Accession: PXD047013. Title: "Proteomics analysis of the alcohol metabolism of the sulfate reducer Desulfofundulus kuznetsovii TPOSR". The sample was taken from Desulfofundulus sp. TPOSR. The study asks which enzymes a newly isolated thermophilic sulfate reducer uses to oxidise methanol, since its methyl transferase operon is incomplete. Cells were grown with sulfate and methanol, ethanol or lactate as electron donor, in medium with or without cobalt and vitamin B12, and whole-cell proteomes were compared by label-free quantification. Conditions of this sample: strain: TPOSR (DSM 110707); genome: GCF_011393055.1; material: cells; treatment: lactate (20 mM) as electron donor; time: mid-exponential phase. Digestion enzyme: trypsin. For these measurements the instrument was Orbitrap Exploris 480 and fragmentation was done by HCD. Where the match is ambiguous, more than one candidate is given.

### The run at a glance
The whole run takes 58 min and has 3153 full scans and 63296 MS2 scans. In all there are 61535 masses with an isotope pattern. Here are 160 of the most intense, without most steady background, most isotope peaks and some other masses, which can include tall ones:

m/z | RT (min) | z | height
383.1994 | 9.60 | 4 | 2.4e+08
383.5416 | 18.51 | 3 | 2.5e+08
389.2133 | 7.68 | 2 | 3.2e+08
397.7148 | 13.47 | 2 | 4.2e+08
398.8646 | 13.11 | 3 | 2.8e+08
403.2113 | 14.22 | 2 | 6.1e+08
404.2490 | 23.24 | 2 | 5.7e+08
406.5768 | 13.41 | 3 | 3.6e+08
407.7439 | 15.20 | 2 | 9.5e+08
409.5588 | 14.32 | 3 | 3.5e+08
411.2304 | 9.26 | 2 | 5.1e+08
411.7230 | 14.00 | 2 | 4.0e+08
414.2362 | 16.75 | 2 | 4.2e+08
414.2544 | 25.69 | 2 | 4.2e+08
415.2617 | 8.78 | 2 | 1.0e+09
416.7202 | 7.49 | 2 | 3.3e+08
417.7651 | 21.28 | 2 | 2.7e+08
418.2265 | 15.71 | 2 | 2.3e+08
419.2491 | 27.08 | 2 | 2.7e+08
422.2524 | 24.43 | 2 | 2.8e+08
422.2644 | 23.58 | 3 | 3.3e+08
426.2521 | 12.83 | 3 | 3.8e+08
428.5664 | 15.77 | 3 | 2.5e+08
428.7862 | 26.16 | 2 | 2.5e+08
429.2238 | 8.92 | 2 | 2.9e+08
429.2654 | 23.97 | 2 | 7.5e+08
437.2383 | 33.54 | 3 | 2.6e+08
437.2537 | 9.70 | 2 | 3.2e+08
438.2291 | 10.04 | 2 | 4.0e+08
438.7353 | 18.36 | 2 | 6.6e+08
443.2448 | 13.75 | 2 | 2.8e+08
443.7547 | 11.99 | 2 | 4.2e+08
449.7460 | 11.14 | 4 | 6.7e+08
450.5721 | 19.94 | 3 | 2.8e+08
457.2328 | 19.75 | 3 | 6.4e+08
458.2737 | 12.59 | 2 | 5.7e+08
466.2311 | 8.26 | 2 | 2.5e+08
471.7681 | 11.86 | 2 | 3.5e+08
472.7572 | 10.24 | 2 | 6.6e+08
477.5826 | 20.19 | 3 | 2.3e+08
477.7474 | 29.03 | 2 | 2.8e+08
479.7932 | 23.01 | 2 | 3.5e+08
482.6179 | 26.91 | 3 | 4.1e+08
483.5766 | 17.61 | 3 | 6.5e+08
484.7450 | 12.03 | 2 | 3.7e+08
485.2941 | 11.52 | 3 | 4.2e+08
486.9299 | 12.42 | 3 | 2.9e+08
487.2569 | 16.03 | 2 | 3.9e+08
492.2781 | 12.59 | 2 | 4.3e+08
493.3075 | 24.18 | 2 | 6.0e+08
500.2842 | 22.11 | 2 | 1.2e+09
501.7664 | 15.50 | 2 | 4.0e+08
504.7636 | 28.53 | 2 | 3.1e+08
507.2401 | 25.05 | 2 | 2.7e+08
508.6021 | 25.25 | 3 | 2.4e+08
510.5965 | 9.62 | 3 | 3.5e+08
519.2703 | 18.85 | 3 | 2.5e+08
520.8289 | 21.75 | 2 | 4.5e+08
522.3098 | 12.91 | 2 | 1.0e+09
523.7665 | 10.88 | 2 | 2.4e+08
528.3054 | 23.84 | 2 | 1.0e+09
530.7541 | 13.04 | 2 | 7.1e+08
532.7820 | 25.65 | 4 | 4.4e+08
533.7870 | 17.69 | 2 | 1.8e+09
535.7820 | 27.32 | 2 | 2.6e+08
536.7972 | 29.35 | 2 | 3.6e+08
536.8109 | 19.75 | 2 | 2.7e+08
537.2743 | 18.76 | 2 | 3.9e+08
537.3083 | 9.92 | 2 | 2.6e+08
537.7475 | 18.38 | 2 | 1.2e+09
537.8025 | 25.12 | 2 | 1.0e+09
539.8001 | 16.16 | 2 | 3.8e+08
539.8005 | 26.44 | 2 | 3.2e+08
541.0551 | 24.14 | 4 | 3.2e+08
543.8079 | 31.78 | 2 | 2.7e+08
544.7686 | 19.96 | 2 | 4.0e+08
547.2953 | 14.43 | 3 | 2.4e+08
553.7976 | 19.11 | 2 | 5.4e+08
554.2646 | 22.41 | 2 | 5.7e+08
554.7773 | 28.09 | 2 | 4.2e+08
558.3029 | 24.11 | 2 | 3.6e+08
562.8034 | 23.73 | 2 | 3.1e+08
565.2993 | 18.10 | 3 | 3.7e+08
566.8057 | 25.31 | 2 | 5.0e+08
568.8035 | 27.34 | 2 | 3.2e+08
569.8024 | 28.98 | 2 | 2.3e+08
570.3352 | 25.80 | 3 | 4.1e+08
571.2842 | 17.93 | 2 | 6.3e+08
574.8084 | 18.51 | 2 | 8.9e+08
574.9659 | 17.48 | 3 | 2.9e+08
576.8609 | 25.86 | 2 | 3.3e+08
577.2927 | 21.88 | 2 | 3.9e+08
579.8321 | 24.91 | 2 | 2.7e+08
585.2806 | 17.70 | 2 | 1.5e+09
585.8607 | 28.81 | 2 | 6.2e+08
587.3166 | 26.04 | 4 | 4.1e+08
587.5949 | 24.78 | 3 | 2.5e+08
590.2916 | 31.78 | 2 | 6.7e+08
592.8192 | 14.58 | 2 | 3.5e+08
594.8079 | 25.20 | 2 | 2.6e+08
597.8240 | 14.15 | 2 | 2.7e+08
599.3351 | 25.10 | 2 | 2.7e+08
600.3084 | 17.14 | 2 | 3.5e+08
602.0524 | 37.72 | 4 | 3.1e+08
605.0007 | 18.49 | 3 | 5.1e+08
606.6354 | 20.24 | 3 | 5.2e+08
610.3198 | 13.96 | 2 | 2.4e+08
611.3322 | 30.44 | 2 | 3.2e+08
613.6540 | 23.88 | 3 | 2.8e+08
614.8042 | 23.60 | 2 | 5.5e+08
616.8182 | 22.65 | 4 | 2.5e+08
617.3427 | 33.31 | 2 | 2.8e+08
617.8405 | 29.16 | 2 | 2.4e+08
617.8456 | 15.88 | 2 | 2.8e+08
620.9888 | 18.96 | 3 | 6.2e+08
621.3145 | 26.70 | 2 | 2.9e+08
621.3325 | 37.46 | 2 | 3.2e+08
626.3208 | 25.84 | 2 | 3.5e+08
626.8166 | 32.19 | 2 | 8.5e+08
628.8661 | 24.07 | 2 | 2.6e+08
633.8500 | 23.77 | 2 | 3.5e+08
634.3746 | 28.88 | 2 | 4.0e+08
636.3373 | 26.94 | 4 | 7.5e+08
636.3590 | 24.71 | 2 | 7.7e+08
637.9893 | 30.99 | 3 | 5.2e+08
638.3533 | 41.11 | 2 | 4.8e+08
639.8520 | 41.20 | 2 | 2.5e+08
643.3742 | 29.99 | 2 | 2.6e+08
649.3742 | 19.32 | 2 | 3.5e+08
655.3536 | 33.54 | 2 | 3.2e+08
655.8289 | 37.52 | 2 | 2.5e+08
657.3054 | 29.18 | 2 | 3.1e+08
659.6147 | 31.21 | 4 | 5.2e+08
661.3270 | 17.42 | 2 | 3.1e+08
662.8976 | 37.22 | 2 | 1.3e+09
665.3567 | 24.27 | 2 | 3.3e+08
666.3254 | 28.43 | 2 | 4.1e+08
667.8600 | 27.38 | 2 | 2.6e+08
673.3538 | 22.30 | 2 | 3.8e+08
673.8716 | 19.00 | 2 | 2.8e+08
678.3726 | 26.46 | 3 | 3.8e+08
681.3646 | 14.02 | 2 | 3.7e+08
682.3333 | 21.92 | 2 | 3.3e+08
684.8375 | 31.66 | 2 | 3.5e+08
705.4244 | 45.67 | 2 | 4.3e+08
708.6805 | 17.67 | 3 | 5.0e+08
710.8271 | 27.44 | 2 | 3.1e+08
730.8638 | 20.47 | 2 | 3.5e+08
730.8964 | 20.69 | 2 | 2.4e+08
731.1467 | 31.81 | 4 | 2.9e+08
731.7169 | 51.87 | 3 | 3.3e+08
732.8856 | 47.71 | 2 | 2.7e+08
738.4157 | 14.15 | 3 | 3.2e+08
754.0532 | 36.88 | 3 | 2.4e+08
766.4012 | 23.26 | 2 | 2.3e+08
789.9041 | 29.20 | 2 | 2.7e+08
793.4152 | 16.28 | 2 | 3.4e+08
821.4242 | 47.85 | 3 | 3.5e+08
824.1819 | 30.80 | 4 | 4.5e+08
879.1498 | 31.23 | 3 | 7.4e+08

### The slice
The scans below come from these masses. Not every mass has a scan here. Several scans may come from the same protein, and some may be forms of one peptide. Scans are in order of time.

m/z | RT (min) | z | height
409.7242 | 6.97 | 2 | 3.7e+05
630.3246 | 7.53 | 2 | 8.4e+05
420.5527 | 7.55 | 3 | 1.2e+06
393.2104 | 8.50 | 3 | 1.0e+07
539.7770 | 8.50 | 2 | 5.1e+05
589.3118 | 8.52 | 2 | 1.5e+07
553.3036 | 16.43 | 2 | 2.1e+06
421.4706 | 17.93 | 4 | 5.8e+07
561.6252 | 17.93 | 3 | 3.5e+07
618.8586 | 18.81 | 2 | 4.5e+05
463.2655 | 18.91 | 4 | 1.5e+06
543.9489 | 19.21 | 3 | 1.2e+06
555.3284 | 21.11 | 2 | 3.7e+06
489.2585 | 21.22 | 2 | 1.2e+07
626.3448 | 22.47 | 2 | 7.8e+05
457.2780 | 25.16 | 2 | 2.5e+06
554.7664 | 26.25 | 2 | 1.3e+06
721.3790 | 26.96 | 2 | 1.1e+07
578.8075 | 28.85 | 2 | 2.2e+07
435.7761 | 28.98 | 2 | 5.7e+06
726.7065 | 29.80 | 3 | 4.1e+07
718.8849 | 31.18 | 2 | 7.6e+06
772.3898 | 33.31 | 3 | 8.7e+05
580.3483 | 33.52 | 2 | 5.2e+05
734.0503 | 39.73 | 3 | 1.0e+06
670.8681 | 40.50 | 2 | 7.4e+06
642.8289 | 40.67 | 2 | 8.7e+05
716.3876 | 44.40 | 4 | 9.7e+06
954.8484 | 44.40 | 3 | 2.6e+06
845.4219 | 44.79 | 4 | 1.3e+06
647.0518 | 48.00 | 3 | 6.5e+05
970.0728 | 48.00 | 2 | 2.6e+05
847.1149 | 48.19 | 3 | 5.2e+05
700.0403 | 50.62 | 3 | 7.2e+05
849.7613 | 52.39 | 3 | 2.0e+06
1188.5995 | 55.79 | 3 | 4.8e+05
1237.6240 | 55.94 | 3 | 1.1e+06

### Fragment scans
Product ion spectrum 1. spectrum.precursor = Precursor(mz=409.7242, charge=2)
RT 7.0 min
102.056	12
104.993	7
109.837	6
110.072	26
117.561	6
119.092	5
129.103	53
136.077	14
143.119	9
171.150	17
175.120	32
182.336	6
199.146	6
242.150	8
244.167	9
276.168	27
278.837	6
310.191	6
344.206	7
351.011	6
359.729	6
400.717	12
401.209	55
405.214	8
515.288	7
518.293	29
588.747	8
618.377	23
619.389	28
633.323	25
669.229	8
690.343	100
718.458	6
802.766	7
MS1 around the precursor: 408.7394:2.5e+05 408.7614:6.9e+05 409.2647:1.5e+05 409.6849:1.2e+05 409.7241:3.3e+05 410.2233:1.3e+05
Fragment annotation:
102.056  Imm-E
175.120  y(1)
276.168  y(2)
400.717  parent-H2O^2+
401.209  parent-NH3^2+
405.214  y(3)
690.343  y(6)
Peptide: KAVDETR
Confidence in the match: likely, 65%
Lower-ranked matches: none of these, long shot, 35%
Source protein: Stage II sporulation protein D (SAMN02745219_01926, A0A1M6H7D0, Desulfofundulus thermosubterraneus), if the peptide is right

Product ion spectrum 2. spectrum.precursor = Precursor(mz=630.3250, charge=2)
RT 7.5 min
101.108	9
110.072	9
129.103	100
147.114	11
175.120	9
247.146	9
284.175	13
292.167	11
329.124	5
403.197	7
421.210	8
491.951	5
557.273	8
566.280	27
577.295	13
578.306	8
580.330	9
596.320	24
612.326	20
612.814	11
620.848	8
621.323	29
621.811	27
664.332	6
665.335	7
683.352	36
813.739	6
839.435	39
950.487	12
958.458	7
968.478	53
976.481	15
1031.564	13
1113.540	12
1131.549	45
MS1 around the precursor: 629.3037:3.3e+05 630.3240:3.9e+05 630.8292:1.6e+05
Fragment annotation:
101.108  a(1)
110.072  Imm-H
129.103  y(1)-H2O
147.114  y(1)
284.175  y(2)
292.167  b(2)
403.197  b(3)-H2O
421.210  b(3)
557.273  b(11)^2+
566.280  y(11)^2+
577.295  b(5)
578.306  y(6)-H2O
596.320  y(6)
621.323  parent-H2O^2+
621.811  parent-NH3^2+
664.332  b(6)
665.335  y(7)-H2O
683.352  y(7)
839.435  y(9)
968.478  y(10)
976.481  b(10)
1113.540  b(11)
1131.549  y(11)
Peptide: KYEGVSPAGSHK
Confidence in the match: near certain, 99%
Source protein: Tryptophan synthase beta chain (trpB, A0A1M6HEH4, Desulfofundulus thermosubterraneus)

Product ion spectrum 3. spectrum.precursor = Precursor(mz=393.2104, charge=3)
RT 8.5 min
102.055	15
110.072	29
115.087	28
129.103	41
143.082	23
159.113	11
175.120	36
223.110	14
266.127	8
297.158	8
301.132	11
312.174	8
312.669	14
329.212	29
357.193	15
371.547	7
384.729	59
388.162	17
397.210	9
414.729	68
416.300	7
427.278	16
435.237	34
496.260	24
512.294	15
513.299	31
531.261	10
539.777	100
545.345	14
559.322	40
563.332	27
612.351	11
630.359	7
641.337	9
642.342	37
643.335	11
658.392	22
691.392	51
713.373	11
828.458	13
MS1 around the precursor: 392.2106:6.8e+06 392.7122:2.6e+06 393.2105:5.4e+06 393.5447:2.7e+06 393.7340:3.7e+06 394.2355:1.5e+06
Fragment annotation:
110.072  Imm-H
159.113  a(2)
175.120  y(1)
266.127  internal HQ
301.132  internal YH
388.162  internal SYH
414.729  y(6)^2+
435.237  y(3)
496.260  y(7)^2+
531.261  y(8)-NH3^2+
539.777  y(8)^2+
563.332  y(4)
691.392  y(5)
828.458  y(6)
Peptide: VSYHQKPYR
Confidence in the match: near certain, 99%
Source protein: Tryptophan synthase beta chain (trpB, A0A1M6HEH4, Desulfofundulus thermosubterraneus)

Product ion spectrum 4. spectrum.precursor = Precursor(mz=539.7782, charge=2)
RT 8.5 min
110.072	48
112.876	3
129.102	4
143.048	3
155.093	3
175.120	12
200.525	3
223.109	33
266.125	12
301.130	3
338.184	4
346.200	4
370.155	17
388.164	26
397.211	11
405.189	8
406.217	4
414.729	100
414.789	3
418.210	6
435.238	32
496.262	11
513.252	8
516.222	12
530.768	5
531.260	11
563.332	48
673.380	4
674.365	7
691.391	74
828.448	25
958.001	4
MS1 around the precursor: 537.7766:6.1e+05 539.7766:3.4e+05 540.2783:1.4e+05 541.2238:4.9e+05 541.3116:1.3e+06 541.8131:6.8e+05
Relative to scan 3, the neutral mass is about 99.07 Da lighter. The two peak together, so the shorter may have broken off the longer in the ion source. Recurring here: that scan's y(1), y(3), y(4), y(5), y(6), y(6)^2+ and y(7)^2+.
Fragment annotation:
110.072  Imm-H
175.120  y(1)
223.109  a(2)
266.125  internal HQ
301.130  internal YH
338.184  y(2)
346.200  y(5)^2+
370.155  b(3)-H2O
388.164  b(3)
406.217  y(6)-NH3^2+
414.729  y(6)^2+
418.210  y(3)-NH3
435.238  y(3)
496.262  y(7)^2+
516.222  b(4)
530.768  parent-H2O^2+
531.260  parent-NH3^2+
563.332  y(4)
674.365  y(5)-NH3
691.391  y(5)
828.448  y(6)
Peptide: SYHQKPYR
Confidence in the match: near certain, 99%
Source protein: Tryptophan synthase beta chain (trpB, A0A1M6HEH4, Desulfofundulus thermosubterraneus)

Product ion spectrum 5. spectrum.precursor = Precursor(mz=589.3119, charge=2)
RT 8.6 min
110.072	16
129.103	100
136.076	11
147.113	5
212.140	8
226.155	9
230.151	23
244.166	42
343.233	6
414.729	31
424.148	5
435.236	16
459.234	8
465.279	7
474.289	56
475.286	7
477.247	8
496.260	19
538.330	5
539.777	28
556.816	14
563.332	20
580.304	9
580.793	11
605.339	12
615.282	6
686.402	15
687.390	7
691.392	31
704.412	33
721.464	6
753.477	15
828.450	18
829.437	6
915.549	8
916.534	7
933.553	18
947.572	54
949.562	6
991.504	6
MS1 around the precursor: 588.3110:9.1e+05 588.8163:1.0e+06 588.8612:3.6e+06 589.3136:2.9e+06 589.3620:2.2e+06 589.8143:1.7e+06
Same neutral mass as scan 3, in a different charge state and at about the same time. The peaks in common include that scan's y(3), y(4), y(5), y(6), y(6)^2+, y(7)^2+ and y(8)^2+.
Fragment annotation:
110.072  Imm-H
136.076  Imm-Y
414.729  y(6)^2+
435.236  y(3)
496.260  y(7)^2+
539.777  y(8)^2+
563.332  y(4)
580.304  parent-H2O^2+
580.793  parent-NH3^2+
691.392  y(5)
828.450  y(6)
Peptide: VSYHQKPYR
Confidence in the match: near certain, 99%
Source protein: Tryptophan synthase beta chain (trpB, A0A1M6HEH4, Desulfofundulus thermosubterraneus)

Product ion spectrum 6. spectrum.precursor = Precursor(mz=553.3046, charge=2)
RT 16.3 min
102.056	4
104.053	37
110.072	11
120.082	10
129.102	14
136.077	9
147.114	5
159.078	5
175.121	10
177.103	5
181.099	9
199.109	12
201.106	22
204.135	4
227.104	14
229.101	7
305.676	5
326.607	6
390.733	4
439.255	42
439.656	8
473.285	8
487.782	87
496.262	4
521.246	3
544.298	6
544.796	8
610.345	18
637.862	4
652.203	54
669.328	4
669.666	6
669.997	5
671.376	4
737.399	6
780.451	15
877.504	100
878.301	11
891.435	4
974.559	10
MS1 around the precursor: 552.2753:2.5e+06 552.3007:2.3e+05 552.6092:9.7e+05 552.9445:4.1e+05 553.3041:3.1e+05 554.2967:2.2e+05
Fragment annotation:
104.053  Imm-M
110.072  Imm-H
175.121  y(1)
201.106  a(2)
229.101  b(2)
305.676  y(6)^2+
390.733  y(8)^2+
439.255  y(9)^2+
473.285  y(5)
487.782  y(10)^2+
496.262  b(5)
544.298  parent-H2O^2+
544.796  parent-H2O^2+ iso1
610.345  y(6)
780.451  y(8)
877.504  y(9)
974.559  y(10)
Peptide: MPPGIHAGGLR
Confidence in the match: near certain, 99%
Source protein: Tryptophan synthase beta chain (trpB, A0A1M6HEH4, Desulfofundulus thermosubterraneus)

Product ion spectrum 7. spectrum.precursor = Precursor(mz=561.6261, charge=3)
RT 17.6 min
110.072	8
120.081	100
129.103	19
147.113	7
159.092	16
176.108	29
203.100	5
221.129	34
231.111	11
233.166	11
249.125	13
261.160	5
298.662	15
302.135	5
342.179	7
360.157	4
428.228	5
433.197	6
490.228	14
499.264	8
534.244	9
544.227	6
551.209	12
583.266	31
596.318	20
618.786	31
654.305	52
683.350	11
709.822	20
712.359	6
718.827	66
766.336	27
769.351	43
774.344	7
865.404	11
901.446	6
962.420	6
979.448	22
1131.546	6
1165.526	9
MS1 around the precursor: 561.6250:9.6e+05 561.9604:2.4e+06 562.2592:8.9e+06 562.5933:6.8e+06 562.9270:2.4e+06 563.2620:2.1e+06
Compared with scan 2, the neutral mass is about 423.22 Da heavier. The peaks in common include that scan's y(1), y(6), y(7) and y(11).
Fragment annotation:
110.072  Imm-H
120.081  Imm-F
129.103  y(1)-H2O
147.113  y(1)
233.166  a(2)
261.160  b(2)
298.662  y(6)^2+
342.179  y(7)^2+
428.228  y(4)
499.264  y(5)
596.318  y(6)
683.350  y(7)
901.446  b(7)
1131.546  y(11)
Peptide: IFYKYEGVSPAGSHK
Confidence in the match: near certain, 99%
Source protein: Tryptophan synthase beta chain (trpB, A0A1M6HEH4, Desulfofundulus thermosubterraneus)

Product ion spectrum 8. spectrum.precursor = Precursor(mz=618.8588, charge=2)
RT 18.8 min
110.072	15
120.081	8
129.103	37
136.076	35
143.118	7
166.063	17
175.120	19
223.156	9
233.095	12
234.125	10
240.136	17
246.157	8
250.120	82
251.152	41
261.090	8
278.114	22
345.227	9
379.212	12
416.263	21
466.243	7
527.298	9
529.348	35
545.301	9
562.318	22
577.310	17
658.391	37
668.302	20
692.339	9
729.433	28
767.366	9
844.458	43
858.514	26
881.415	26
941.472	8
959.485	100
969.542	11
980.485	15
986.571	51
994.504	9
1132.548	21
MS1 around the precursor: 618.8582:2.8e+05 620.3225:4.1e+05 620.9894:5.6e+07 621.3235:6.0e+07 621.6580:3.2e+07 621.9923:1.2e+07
Fragment annotation:
110.072  Imm-H
175.120  y(1)
223.156  a(2)
246.157  y(2)
251.152  b(2)
379.212  b(3)
466.243  internal HQTV
527.298  y(5)-H2O
545.301  y(5)
562.318  y(10)^2+
658.391  y(6)
858.514  y(8)
969.542  y(9)-NH3
986.571  y(9)
Peptide: LHQTVIGLEAR
Confidence in the match: near certain, 99%
Source protein: Tryptophan synthase beta chain (trpB, A0A1M6HEH4, Desulfofundulus thermosubterraneus)

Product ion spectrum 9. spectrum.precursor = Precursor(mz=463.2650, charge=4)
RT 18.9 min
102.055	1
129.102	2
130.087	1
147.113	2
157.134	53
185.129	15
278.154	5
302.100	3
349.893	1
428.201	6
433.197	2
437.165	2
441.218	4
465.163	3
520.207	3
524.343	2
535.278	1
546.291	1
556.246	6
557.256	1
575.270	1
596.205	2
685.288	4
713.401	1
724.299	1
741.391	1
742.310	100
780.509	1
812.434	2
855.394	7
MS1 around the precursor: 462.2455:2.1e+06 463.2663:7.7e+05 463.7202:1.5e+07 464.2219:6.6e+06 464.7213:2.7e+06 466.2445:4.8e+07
Fragment annotation: no assignments
Peptide: unidentified

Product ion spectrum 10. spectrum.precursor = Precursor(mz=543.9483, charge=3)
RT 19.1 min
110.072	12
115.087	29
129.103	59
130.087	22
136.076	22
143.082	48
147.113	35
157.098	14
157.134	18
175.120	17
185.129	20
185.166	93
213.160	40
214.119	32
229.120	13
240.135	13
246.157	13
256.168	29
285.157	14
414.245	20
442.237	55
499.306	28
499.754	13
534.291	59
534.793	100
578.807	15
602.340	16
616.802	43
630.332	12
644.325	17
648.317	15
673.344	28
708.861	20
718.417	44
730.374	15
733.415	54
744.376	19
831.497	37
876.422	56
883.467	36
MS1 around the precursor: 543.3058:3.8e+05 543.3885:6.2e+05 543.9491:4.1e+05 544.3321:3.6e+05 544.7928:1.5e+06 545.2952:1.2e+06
Fragment annotation:
115.087  a(2)
136.076  Imm-Y
143.082  b(2)
175.120  y(1)
214.119  b(3)
240.135  internal AAP
256.168  internal AAL
285.157  b(4)
414.245  y(4)
442.237  y(8)^2+
499.754  y(9)^2+
616.802  y(11)^2+
673.344  y(12)^2+
708.861  y(13)^2+
744.376  y(14)^2+
883.467  y(8)
Peptide: AAAALAYDPEKDAAPR
Confidence in the match: near certain, 99%
Source protein: Flagellar biosynthesis protein (SAMN02745219_03221, A0A1M6LS03, Desulfofundulus thermosubterraneus)

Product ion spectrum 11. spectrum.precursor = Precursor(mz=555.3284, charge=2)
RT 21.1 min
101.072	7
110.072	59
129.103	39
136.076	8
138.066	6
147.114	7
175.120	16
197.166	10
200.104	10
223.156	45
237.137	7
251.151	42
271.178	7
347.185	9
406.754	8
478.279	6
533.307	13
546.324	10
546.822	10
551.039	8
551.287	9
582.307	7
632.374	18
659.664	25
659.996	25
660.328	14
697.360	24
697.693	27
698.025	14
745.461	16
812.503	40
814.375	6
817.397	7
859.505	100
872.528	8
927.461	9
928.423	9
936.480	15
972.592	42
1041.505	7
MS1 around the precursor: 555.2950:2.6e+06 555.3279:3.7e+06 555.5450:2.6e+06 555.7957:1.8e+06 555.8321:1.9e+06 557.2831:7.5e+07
Fragment annotation:
110.072  Imm-H
175.120  y(1)
223.156  a(2)
251.151  b(2)
347.185  b(3)-H2O
478.279  b(4)
533.307  y(5)
546.324  parent-H2O^2+
546.822  parent-H2O^2+ iso1
632.374  y(6)
745.461  y(7)
859.505  y(8)
972.592  y(9)
Peptide: HLNLVSSIAR
Confidence in the match: near certain, 99%
Source protein: Metal dependent phosphohydrolase (SAMN02745219_01930, A0A1M6H7P5, Desulfofundulus thermosubterraneus)

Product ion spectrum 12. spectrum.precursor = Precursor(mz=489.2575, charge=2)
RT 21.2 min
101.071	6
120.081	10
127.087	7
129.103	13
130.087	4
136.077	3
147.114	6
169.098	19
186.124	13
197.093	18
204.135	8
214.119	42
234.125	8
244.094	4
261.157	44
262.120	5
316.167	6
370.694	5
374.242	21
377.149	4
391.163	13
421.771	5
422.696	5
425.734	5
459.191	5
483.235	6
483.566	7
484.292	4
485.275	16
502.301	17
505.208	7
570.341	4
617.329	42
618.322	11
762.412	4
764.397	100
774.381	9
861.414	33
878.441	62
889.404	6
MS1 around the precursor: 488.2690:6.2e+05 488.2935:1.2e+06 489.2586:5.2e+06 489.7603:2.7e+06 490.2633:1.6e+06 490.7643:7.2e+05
Fragment annotation:
101.071  Imm-Q
120.081  Imm-F
129.103  y(1)-H2O
130.087  y(1)-NH3
147.114  y(1)
186.124  a(2)
197.093  b(2)-NH3
204.135  y(2)
214.119  b(2)
234.125  internal NF-CO
244.094  internal DQ
261.157  y(3)
262.120  internal NF
374.242  y(4)
377.149  internal NFD
391.163  internal FDQ
459.191  b(4)-NH3
485.275  y(5)-NH3
502.301  y(5)
505.208  internal NFDQ
617.329  y(6)
764.397  y(7)
774.381  b(7)
861.414  y(8)-NH3
878.441  y(8)
Peptide: VNFDQIGGK
Confidence in the match: near certain, 99%
Source protein: Competence protein ComFB (SAMN02745219_00892, A0A1M6DF55, Desulfofundulus thermosubterraneus)

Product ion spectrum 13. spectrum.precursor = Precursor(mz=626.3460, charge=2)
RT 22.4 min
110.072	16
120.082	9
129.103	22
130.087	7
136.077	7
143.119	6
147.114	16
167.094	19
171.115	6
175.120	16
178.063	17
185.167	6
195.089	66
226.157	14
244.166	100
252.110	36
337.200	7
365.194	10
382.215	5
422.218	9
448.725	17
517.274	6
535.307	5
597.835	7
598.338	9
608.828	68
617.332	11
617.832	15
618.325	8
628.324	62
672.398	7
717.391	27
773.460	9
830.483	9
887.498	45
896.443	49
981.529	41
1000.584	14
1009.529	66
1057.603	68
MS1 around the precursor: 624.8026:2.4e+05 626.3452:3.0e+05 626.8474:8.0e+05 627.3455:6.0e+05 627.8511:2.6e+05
Fragment annotation:
110.072  Imm-H
143.119  internal GL-CO
167.094  a(2)
171.115  internal GL
175.120  y(1)
195.089  b(2)
252.110  b(3)
337.200  a(4)
365.194  b(4)
422.218  b(5)
517.274  y(4)
535.307  b(6)
597.835  y(11)^2+
598.338  y(11)^2+ iso1
617.832  parent-NH3^2+
717.391  y(6)
830.483  y(7)
887.498  y(8)
1000.584  y(9)
1057.603  y(10)
Peptide: GHGLGLSIVNER
Confidence in the match: likely, 70%
Lower-ranked matches: GHGLGLSLVNER, long shot, 30%
I/L variants: identical fragment masses.
Source protein: histidine kinase (GFC01_14815, A0A6N7IWH0, Desulfofundulus thermobenzoicus)

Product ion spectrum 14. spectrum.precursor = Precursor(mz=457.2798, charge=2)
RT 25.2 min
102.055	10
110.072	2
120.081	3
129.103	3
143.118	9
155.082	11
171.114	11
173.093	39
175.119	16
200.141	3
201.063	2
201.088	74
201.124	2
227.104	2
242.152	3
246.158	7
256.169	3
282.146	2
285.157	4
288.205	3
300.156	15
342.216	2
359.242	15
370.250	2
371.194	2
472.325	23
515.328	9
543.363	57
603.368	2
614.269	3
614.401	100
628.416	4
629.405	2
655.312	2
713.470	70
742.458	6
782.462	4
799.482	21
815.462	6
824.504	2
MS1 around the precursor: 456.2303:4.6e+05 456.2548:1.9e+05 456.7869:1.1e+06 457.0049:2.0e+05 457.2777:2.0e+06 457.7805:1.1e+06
Fragment annotation:
102.055  Imm-E
173.093  a(2)
175.119  y(1)
201.088  b(2)
242.152  internal VAA
246.158  y(2)
256.169  internal AAL
282.146  b(3)-H2O
300.156  b(3)
342.216  y(3)-NH3
359.242  y(3)
371.194  b(4)
472.325  y(4)
543.363  y(5)
614.401  y(6)
713.470  y(7)
824.504  y(8)-H2O
Peptide: AEVAALLAR
Confidence in the match: near certain, 99%
Source protein: S-layer homology domain-containing protein (SAMN02745219_01513, A0A1M6FQG8, Desulfofundulus thermosubterraneus)
Likely also present: IGNINLIR/2 at m/z 456.79, with b(2) 171.114, b(3) 285.157, y(2) 288.205, y(4) 515.328, y(5) 628.416, y(6) 742.458, y(7) 799.482

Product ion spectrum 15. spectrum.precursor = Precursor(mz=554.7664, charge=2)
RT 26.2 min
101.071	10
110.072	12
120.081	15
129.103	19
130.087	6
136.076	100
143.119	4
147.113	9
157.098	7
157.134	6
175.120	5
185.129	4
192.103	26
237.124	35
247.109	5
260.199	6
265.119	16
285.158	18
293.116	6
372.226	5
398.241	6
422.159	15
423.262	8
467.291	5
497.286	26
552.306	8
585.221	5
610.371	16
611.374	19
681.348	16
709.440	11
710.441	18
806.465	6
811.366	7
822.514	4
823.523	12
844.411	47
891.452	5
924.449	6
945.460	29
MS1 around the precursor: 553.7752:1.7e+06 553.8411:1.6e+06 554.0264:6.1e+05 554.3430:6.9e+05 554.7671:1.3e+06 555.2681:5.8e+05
Fragment annotation: no assignments
Peptide: no confident match

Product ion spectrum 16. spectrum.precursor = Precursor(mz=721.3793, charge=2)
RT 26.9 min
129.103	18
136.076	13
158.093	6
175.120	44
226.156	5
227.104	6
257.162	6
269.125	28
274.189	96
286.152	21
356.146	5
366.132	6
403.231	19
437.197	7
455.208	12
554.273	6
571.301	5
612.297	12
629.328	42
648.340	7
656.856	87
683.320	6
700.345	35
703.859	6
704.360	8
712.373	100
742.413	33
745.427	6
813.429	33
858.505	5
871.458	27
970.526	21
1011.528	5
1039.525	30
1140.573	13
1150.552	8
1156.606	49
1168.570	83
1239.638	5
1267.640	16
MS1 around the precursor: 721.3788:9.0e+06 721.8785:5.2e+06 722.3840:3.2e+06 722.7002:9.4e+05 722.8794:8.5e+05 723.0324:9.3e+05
Fragment annotation:
158.093  y(1)-NH3
175.120  y(1)
227.104  internal PE
257.162  y(2)-NH3
269.125  b(2)-NH3
274.189  y(2)
286.152  b(2)
356.146  internal PEE
403.231  y(3)
455.208  b(3)-NH3
554.273  b(4)-NH3
571.301  b(4)
612.297  y(5)-NH3
629.328  y(5)
648.340  y(10)-NH3^2+
656.856  y(10)^2+
683.320  b(5)-NH3
700.345  b(5)
712.373  parent-H2O^2+
742.413  y(6)
813.429  b(6)
871.458  y(7)
970.526  y(8)
1011.528  a(8)
1039.525  b(8)
1140.573  a(9)
1150.552  b(9)-H2O
1156.606  y(9)
1168.570  b(9)
1239.638  a(10)
1267.640  b(10)
Peptide: ERWVEIPEEVR
Confidence in the match: near certain, 99%
Source protein: Tryptophan synthase beta chain (trpB, A0A1M6HEH4, Desulfofundulus thermosubterraneus)

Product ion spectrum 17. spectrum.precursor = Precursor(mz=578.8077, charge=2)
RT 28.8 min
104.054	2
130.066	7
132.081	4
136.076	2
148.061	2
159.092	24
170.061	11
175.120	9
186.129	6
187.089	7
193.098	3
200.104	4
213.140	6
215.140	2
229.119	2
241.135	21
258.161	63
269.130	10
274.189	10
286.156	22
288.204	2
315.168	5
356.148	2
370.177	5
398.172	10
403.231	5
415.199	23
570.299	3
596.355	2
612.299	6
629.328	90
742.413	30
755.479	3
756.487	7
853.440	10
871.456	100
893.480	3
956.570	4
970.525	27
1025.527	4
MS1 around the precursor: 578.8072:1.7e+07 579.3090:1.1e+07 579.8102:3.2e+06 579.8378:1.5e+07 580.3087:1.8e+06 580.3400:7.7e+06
Relative to scan 16, the neutral mass is about 285.14 Da lighter. Recurring here: scan 16's y(1), y(2), y(3), y(5), y(6), y(7) and y(8). Shifted by that mass: that scan's b(4) to 286.156 (b(2) here), b(5) to 415.199 (b(3) here).
Fragment annotation:
159.092  Imm-W
175.120  y(1)
229.119  internal VE
258.161  a(2)
274.189  y(2)
286.156  b(2)
315.168  y(5)^2+
356.148  internal PEE
403.231  y(3)
415.199  b(3)
612.299  y(5)-NH3
629.328  y(5)
742.413  y(6)
853.440  y(7)-H2O
871.456  y(7)
970.525  y(8)
Peptide: WVEIPEEVR
Confidence in the match: near certain, 99%
Source protein: Tryptophan synthase beta chain (trpB, A0A1M6HEH4, Desulfofundulus thermosubterraneus)

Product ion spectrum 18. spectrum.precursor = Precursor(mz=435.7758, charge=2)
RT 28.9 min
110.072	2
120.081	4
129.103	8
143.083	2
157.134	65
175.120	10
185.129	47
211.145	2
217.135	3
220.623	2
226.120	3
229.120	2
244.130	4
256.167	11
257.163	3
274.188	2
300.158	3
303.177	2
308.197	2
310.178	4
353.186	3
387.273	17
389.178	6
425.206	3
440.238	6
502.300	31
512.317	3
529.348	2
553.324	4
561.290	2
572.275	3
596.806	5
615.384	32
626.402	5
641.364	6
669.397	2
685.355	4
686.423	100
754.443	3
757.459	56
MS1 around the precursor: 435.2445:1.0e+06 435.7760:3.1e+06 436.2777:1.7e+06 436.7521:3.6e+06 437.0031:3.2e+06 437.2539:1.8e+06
Fragment annotation:
143.083  internal AA
157.134  a(2)
175.120  y(1)
185.129  b(2)
229.120  internal LD
256.167  b(3)
257.163  y(2)-NH3
274.188  y(2)
300.158  internal ALD
308.197  y(5)^2+
387.273  y(3)
502.300  y(4)
615.384  y(5)
669.397  y(6)-NH3
686.423  y(6)
757.459  y(7)
Peptide: LAALDLVR
Confidence in the match: near certain, 99%
Source protein: S-layer homology domain-containing protein (SAMN02745219_01513, A0A1M6FQG8, Desulfofundulus thermosubterraneus)

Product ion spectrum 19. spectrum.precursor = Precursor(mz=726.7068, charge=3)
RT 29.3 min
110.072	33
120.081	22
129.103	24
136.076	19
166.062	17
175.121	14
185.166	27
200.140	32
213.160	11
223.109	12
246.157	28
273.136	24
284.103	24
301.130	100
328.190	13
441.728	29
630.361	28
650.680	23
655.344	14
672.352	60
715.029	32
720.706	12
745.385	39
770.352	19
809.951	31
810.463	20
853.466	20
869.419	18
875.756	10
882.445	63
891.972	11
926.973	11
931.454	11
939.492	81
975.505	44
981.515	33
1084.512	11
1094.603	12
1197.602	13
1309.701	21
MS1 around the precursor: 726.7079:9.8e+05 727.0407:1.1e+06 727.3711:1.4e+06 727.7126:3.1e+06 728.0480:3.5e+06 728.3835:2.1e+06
Fragment annotation: no assignments
Peptide: no peptide assigned

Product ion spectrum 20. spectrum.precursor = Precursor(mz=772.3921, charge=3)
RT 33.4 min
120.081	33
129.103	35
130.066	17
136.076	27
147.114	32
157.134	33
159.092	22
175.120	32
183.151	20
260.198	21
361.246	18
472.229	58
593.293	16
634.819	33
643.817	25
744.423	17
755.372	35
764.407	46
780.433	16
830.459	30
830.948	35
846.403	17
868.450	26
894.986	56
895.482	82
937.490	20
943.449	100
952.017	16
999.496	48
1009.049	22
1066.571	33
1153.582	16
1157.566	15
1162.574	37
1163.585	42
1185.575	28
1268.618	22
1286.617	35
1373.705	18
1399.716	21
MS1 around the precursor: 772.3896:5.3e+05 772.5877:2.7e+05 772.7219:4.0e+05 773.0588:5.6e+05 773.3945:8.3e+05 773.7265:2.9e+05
Fragment annotation:
136.076  Imm-Y
175.120  y(1)
472.229  y(8)^2+
634.819  y(11)^2+
846.403  y(7)
943.449  y(8)
1153.582  y(10)
1162.574  b(10)
1163.585  b(10) iso1
1268.618  y(11)
Peptide: GDRVEITYLDPIPGEIQDER
Confidence in the match: very likely, 90%
Source protein: S-layer homology domain-containing protein (SAMN02745219_01513, A0A1M6FQG8, Desulfofundulus thermosubterraneus)

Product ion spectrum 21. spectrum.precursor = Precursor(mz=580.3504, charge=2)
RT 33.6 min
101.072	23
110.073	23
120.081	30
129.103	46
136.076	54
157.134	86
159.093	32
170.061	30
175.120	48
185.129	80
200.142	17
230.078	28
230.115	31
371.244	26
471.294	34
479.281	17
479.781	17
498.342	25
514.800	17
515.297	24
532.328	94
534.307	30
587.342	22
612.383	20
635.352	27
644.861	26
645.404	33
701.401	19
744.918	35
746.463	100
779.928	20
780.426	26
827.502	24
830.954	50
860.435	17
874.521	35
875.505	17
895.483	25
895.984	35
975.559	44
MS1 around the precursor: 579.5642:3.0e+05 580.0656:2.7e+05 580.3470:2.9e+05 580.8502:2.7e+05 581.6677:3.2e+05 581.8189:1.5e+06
Fragment annotation:
101.072  Imm-Q
120.081  Imm-F
157.134  a(2)
175.120  y(1)
185.129  b(2)
230.115  internal TQ
479.281  y(8)-H2O^2+
479.781  y(8)-NH3^2+
514.800  y(9)-H2O^2+
515.297  y(4)-NH3
532.328  y(4)
645.404  y(5)
746.463  y(6)
874.521  y(7)
975.559  y(8)
Peptide: IATQTLPFLR
Confidence in the match: near certain, 99%
Source protein: a variant or close relative of histidine kinase (GFC01_14815, A0A6N7IWH0, Desulfofundulus thermobenzoicus)

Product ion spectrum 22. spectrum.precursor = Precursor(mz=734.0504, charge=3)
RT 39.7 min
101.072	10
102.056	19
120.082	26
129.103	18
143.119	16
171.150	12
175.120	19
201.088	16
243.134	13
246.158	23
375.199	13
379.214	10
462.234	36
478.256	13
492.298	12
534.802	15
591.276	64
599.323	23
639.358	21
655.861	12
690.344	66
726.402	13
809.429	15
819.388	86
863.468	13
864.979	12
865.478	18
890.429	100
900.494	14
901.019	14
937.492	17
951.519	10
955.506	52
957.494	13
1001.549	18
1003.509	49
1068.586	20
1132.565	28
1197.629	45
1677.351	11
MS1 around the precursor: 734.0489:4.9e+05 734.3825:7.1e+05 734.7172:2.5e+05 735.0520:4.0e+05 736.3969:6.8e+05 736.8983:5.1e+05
Fragment annotation:
101.072  Imm-Q
102.056  Imm-E
120.082  Imm-F
143.119  a(2)
175.120  y(1)
201.088  internal AE
243.134  internal LE
246.158  y(2)
375.199  y(3)
379.214  b(4)
462.234  y(4)
478.256  b(9)^2+
492.298  b(5)
534.802  b(10)^2+
591.276  y(5)
599.323  b(11)^2+
639.358  b(6)
655.861  b(12)^2+
690.344  y(6)
726.402  b(7)
809.429  b(8)-H2O
819.388  y(7)
890.429  y(8)
937.492  b(9)-H2O
955.506  b(9)
1003.509  y(9)
1068.586  b(10)
1132.565  y(10)
1197.629  b(11)
Peptide: GLAHLFSTQLELAEVESEAR
Confidence in the match: near certain, 99%
Source protein: histidine kinase (GFC01_14815, A0A6N7IWH0, Desulfofundulus thermobenzoicus)

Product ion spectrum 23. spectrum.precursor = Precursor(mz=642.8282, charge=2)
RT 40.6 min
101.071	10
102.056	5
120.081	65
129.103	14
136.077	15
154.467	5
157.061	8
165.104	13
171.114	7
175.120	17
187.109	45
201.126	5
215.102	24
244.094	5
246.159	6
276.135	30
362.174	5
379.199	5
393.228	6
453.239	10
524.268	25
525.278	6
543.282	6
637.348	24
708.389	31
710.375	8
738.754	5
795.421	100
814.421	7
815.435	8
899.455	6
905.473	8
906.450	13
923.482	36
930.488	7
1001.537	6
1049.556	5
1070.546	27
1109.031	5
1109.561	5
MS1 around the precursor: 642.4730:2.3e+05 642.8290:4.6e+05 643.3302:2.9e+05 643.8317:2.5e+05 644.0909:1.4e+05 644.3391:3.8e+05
Fragment annotation:
101.071  Imm-Q
120.081  Imm-F
175.120  y(1)
187.109  a(2)
215.102  b(2)
246.159  y(2)
276.135  internal FQ
362.174  b(3)
393.228  y(3)
453.239  y(8)-H2O^2+
524.268  y(4)
637.348  y(5)
708.389  y(6)
795.421  y(7)
905.473  y(8)-H2O
906.450  y(8)-NH3
923.482  y(8)
1070.546  y(9)
Peptide: DVFQSAIMFAR
Confidence in the match: near certain, 99%
Source protein: Tryptophan synthase beta chain (trpB, A0A1M6HEH4, Desulfofundulus thermosubterraneus)

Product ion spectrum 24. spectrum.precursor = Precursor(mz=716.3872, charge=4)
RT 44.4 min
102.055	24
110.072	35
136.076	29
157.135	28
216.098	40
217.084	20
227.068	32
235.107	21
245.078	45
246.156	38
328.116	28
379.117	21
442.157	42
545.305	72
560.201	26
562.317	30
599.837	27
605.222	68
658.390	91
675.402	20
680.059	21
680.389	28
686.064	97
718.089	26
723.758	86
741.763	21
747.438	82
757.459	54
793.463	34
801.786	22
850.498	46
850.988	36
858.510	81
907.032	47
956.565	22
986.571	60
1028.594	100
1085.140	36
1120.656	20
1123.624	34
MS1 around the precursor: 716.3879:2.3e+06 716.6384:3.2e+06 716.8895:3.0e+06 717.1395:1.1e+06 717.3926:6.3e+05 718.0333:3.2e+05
Against scan 8, this peptide measures about 1625.82 Da heavier. Shared peaks include that scan's y(2), y(5), y(6), y(8), y(9) and y(10)^2+.
Fragment annotation:
102.055  a(1)
110.072  Imm-H
136.076  Imm-Y
216.098  internal TN
217.084  a(2)
227.068  b(2)-H2O
235.107  internal YA
245.078  b(2)
246.156  y(2)
328.116  b(3)-H2O
442.157  b(4)-H2O
545.305  y(5)
562.317  y(10)^2+
605.222  b(5)-H2O
658.390  y(6)
675.402  y(12)^2+
686.064  y(19)^3+
723.758  y(20)^3+
747.438  y(21)^3+
757.459  y(7)
793.463  y(14)^2+
801.786  y(22)^3+
850.498  y(15)^2+
858.510  y(8)
907.032  y(16)^2+
956.565  y(17)^2+
986.571  y(9)
1028.594  y(19)^2+
1085.140  y(20)^2+
1120.656  y(21)^2+
1123.624  y(10)
Peptide: EDTNYALGSVLNHVLLHQTVIGLEAR
Confidence in the match: near certain, 99%
Source protein: Tryptophan synthase beta chain (trpB, A0A1M6HEH4, Desulfofundulus thermosubterraneus)

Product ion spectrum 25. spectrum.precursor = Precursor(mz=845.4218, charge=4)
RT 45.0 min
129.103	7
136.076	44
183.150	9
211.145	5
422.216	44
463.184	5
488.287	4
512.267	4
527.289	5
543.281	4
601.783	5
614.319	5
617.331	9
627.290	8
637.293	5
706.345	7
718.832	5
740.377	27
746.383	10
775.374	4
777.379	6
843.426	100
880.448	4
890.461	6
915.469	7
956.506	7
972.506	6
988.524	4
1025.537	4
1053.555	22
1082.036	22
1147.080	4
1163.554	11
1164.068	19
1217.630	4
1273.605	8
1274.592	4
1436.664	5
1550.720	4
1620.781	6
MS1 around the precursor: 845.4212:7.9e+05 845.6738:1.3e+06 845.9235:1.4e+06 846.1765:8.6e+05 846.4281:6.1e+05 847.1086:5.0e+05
Fragment annotation:
136.076  Imm-Y
183.150  internal LP-CO
211.145  internal LP
422.216  y(7)^2+
463.184  internal PSYD
488.287  y(4)
512.267  b(5)
527.289  y(9)^2+
601.783  b(11)^2+
617.331  y(5)
627.290  b(6)
637.293  b(12)^2+
718.832  b(13)^2+
740.377  b(7)
746.383  y(6)
775.374  b(14)^2+
843.426  y(7)
880.448  y(23)^3+
915.469  y(16)^2+
956.506  y(8)
1053.555  y(9)
1082.036  b(20)^2+
1163.554  b(21)^2+
1273.605  b(12)
1436.664  b(13)
1620.781  b(15)
Peptide: GHGFLDLPSYDAYLAGKLEDYPLPEEELAR
Confidence in the match: very likely, 90%
Source protein: Tryptophan synthase beta chain (trpB, A0A1M6HEH4, Desulfofundulus thermosubterraneus)

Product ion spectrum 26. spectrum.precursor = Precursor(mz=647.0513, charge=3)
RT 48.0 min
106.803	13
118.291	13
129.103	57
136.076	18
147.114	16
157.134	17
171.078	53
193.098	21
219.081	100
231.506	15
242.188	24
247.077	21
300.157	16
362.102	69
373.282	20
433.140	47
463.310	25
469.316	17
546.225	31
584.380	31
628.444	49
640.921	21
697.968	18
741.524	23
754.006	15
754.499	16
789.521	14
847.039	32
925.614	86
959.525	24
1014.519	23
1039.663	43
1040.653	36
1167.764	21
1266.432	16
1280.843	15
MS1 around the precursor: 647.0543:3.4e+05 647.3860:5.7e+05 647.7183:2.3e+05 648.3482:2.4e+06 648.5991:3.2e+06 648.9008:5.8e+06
Fragment annotation:
129.103  y(1)-H2O
147.114  y(1)
219.081  a(2)
242.188  y(2)-H2O
247.077  b(2)
300.157  internal DAL
362.102  b(3)
373.282  y(3)
433.140  b(4)
463.310  y(9)^2+
469.316  internal ILKN
546.225  b(5)
584.380  y(11)^2+
628.444  y(6)
640.921  y(12)^2+
741.524  y(7)
754.006  y(14)^2+
789.521  y(15)^2+
847.039  y(16)^2+
925.614  y(9)
1014.519  b(9)
1039.663  y(10)
1167.764  y(11)
1280.843  y(12)
Peptide: DMDALILKNPSIALALLK
Confidence in the match: near certain, 99%
Source protein: CRP/FNR family transcriptional regulator, anaerobic regulatory protein (SAMN02745219_01328, A0A1M6EYD7, Desulfofundulus thermosubterraneus)

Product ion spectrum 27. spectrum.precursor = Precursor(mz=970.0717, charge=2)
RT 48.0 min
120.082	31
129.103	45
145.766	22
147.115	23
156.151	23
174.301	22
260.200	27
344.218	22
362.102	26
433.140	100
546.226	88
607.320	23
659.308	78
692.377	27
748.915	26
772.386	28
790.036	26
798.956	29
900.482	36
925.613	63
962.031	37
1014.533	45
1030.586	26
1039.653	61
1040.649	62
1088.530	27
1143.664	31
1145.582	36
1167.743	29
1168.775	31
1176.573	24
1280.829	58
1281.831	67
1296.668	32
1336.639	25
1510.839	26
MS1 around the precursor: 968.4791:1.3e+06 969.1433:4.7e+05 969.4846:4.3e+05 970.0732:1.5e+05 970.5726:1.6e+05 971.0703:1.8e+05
Same neutral mass as scan 26, in a different charge state and at about the same time. Shared peaks include scan 26's b(4), b(5), b(9), y(1), y(9), y(10), y(11) and y(12).
Fragment annotation:
129.103  y(1)-H2O
147.115  y(1)
260.200  y(2)
362.102  b(3)
433.140  b(4)
546.226  b(5)
659.308  b(6)
772.386  b(7)
900.482  b(8)
925.613  y(9)
1014.533  b(9)
1039.653  y(10)
1040.649  y(10) iso1
1167.743  y(11)
1280.829  y(12)
1281.831  y(12) iso1
Peptide: DMDALILKNPSIALALLK
Confidence in the match: near certain, 99%
Source protein: CRP/FNR family transcriptional regulator, anaerobic regulatory protein (SAMN02745219_01328, A0A1M6EYD7, Desulfofundulus thermosubterraneus)

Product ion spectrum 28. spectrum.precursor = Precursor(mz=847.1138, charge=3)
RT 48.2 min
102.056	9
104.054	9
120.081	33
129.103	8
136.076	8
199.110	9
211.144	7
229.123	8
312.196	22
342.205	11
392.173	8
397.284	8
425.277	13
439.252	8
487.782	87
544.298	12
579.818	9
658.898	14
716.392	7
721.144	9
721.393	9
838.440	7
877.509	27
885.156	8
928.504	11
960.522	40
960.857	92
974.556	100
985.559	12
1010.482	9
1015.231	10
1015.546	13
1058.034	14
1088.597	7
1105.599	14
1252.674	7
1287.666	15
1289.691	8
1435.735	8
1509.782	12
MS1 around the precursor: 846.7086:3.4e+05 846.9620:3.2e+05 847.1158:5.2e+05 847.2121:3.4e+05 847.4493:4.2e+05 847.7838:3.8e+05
Compared with scan 6, this peptide measures about 1433.72 Da heavier. The peaks in common include scan 6's y(9), y(9)^2+, y(10) and y(10)^2+.
Fragment annotation:
102.056  Imm-E
104.054  Imm-M
120.081  Imm-F
136.076  Imm-Y
199.110  b(2)
211.144  internal PL
312.196  b(3)
397.284  a(4)
425.277  b(4)
439.252  y(9)^2+
487.782  y(10)^2+
877.509  y(9)
974.556  y(10)
1058.034  y(20)^2+
1105.599  y(11)
1252.674  y(12)
1287.666  b(12)
1435.735  y(14)-NH3
1509.782  y(15)
Peptide: TPLLPMYTLGAEFMPPGIHAGGLR
Confidence in the match: very likely, 90%
Source protein: Tryptophan synthase beta chain (trpB, A0A1M6HEH4, Desulfofundulus thermosubterraneus)

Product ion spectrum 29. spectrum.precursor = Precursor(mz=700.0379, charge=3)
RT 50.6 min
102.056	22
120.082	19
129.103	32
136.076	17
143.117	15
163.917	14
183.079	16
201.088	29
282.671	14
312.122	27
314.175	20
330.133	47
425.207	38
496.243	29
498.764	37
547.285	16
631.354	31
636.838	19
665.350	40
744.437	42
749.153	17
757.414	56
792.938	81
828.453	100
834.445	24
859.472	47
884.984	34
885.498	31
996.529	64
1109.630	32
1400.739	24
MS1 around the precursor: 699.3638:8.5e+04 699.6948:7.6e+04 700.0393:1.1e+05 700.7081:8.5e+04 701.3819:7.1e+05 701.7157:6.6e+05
Fragment annotation:
102.056  a(1)
136.076  Imm-Y
183.079  b(2)-H2O
201.088  b(2)
312.122  b(3)-H2O
314.175  internal AEL
330.133  b(3)
425.207  b(4)-H2O
496.243  b(5)-H2O
498.764  y(9)^2+
631.354  y(6)
636.838  y(11)^2+
665.350  y(12)^2+
744.437  y(7)
757.414  y(14)^2+
792.938  y(15)^2+
828.453  y(16)^2+
859.472  y(8)
884.984  y(17)^2+
996.529  y(9)
1400.739  y(13)
Peptide: EAELAAIAGYLHDIGNVVSR
Confidence in the match: near certain, 99%
Source protein: Metal dependent phosphohydrolase (SAMN02745219_01930, A0A1M6H7P5, Desulfofundulus thermosubterraneus)

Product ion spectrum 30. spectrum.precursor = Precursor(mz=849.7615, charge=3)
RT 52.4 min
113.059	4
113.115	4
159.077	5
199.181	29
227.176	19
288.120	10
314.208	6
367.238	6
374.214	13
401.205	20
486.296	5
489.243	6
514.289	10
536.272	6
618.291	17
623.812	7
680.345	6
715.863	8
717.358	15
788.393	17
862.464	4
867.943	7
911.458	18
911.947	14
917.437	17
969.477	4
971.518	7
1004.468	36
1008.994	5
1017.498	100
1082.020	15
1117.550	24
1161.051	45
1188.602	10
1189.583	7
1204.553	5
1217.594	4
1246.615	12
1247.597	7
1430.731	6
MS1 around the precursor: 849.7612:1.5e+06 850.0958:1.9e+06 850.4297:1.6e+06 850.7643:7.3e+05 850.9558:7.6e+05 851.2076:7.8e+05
Fragment annotation: no assignments
Peptide: no confident match

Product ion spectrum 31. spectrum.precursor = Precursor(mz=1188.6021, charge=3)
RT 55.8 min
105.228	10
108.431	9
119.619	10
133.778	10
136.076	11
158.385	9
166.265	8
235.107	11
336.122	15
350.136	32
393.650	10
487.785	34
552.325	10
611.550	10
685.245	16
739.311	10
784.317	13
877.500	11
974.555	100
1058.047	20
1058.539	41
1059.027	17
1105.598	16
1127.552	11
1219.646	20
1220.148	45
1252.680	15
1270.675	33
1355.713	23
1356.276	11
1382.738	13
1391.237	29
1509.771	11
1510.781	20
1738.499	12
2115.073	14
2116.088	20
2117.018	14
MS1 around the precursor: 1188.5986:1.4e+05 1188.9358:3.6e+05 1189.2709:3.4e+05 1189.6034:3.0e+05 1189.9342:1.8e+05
Compared with scan 28, the neutral mass is about 1024.46 Da heavier. Shared peaks include scan 28's y(9), y(10), y(10)^2+, y(11), y(12), y(15) and y(20)^2+.
Fragment annotation:
136.076  Imm-Y
235.107  b(2)
336.122  internal DYG
350.136  b(3)
487.785  y(10)^2+
552.325  internal PLLPM
685.245  b(6)
784.317  b(7)
877.500  y(9)
974.555  y(10)
1058.047  y(20)^2+
1058.539  y(20)^2+ iso1
1105.598  y(11)
1219.646  y(23)^2+
1220.148  y(23)^2+ iso1
1252.680  y(12)
1509.771  y(15)
2115.073  y(20)
2116.088  y(20) iso1
Peptide: AYDYGDVAGLTPLLPMYTLGAEFMPPGIHAGGLR
Confidence in the match: very likely, 90%
Source protein: Tryptophan synthase beta chain (trpB, A0A1M6HEH4, Desulfofundulus thermosubterraneus)

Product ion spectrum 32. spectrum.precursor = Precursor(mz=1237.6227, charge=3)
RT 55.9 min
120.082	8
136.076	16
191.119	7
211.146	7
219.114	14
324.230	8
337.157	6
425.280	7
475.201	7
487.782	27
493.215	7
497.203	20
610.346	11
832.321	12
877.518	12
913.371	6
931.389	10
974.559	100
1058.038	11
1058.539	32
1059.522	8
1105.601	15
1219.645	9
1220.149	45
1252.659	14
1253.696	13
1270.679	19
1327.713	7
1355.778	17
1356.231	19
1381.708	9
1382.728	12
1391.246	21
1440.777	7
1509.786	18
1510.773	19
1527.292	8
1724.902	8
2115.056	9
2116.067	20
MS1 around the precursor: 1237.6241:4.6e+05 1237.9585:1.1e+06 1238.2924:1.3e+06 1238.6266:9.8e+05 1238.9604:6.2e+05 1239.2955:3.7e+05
Compared with scan 31, this peptide measures about 147.06 Da heavier. Shared peaks include that scan's y(10), y(10)^2+, y(11), y(12), y(15), y(20), y(20)^2+ and y(23)^2+. Shifted by that mass: that scan's b(3) to 497.203 (b(4) here), b(6) to 832.321 (b(7) here), b(7) to 931.389 (b(8) here).
Fragment annotation:
120.082  Imm-F
136.076  Imm-Y
191.119  a(2)
211.146  internal PL
219.114  b(2)
324.230  internal PLL
425.280  internal LTPL
487.782  y(10)^2+
493.215  internal PMYT
497.203  b(4)
610.346  y(6)
832.321  b(7)
913.371  b(8)-H2O
931.389  b(8)
974.559  y(10)
1058.038  y(20)^2+
1105.601  y(11)
1219.645  y(23)^2+
1252.659  y(12)
1381.708  y(13)
1509.786  y(15)
2115.056  y(20)
2116.067  y(20) iso1
Peptide: FAYDYGDVAGLTPLLPMYTLGAEFMPPGIHAGGLR
Confidence in the match: very likely, 90%
Source protein: Tryptophan synthase beta chain (trpB, A0A1M6HEH4, Desulfofundulus thermosubterraneus)

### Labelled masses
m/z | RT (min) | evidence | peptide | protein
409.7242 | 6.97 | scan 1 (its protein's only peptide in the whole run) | KAVDETR (uncertain) | Stage II sporulation protein D (A0A1M6H7D0), if the peptide is right (rests on one peptide)
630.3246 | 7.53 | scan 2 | KYEGVSPAGSHK | trpB
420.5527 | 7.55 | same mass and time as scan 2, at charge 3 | KYEGVSPAGSHK | trpB
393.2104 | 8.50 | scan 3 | VSYHQKPYR | trpB
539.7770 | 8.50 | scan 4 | SYHQKPYR | trpB
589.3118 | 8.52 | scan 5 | VSYHQKPYR | trpB
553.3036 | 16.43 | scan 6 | MPPGIHAGGLR | trpB
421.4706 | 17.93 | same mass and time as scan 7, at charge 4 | IFYKYEGVSPAGSHK | trpB
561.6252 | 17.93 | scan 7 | IFYKYEGVSPAGSHK | trpB
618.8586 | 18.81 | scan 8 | LHQTVIGLEAR | trpB
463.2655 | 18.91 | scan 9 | unknown | -
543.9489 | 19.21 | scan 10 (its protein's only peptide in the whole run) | AAAALAYDPEKDAAPR | Flagellar biosynthesis protein (A0A1M6LS03) (rests on one peptide)
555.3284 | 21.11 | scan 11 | HLNLVSSIAR | Metal dependent phosphohydrolase (A0A1M6H7P5)
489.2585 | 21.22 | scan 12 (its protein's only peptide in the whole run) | VNFDQIGGK | Competence protein ComFB (A0A1M6DF55) (rests on one peptide)
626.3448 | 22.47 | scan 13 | GHGLGLSIVNER (I or L uncertain) | histidine kinase (A0A6N7IWH0)
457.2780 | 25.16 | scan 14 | AEVAALLAR | S-layer homology domain-containing protein (A0A1M6FQG8)
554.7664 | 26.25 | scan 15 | unknown | -
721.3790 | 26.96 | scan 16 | ERWVEIPEEVR | trpB
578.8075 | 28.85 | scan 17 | WVEIPEEVR | trpB
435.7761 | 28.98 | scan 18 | LAALDLVR | S-layer homology domain-containing protein (A0A1M6FQG8)
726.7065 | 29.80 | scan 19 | unknown | -
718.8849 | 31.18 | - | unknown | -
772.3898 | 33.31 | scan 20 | GDRVEITYLDPIPGEIQDER | S-layer homology domain-containing protein (A0A1M6FQG8)
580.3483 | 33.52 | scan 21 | IATQTLPFLR | a variant or close relative of histidine kinase (A0A6N7IWH0)
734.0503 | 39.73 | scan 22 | GLAHLFSTQLELAEVESEAR | histidine kinase (A0A6N7IWH0)
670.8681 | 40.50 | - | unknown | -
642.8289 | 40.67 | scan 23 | DVFQSAIMFAR | trpB
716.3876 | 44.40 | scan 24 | EDTNYALGSVLNHVLLHQTVIGLEAR | trpB
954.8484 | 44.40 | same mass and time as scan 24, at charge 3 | EDTNYALGSVLNHVLLHQTVIGLEAR | trpB
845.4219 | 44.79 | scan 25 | GHGFLDLPSYDAYLAGKLEDYPLPEEELAR | trpB
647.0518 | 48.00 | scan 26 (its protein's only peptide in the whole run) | DMDALILKNPSIALALLK | CRP/FNR family transcriptional regulator, anaerobic regulatory protein (A0A1M6EYD7) (rests on one peptide)
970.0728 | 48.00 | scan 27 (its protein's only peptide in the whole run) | DMDALILKNPSIALALLK | CRP/FNR family transcriptional regulator, anaerobic regulatory protein (A0A1M6EYD7) (rests on one peptide)
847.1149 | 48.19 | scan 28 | TPLLPMYTLGAEFMPPGIHAGGLR | trpB
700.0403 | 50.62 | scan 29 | EAELAAIAGYLHDIGNVVSR | Metal dependent phosphohydrolase (A0A1M6H7P5)
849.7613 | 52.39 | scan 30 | unknown | -
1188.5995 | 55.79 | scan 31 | AYDYGDVAGLTPLLPMYTLGAEFMPPGIHAGGLR | trpB
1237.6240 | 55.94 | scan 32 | FAYDYGDVAGLTPLLPMYTLGAEFMPPGIHAGGLR | trpB

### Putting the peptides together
- Scans 2, 3, 4, 5, 6, 7, 8, 16, 17, 23, 24, 25, 28, 31 and 32: 14 peptides of Tryptophan synthase beta chain (trpB, A0A1M6HEH4, Desulfofundulus thermosubterraneus). These scans cover residues 61-71, 98-112, 162-170, 221-246, 305-339, 365-375 and 414-443 of its 454 residues.
- Scans 11 and 29: 2 peptides of Metal dependent phosphohydrolase (SAMN02745219_01930, A0A1M6H7P5, Desulfofundulus thermosubterraneus). These scans cover residues 36-45 and 57-76 of its 219 residues.
- Scans 13, 21 and 22: 3 peptides of histidine kinase (GFC01_14815, A0A6N7IWH0, Desulfofundulus thermobenzoicus) or of its close relatives.
- Scans 14, 18 and 20: 3 peptides of S-layer homology domain-containing protein (SAMN02745219_01513, A0A1M6FQG8, Desulfofundulus thermosubterraneus). These scans cover residues 53-60, 154-162 and 449-468 of its 554 residues.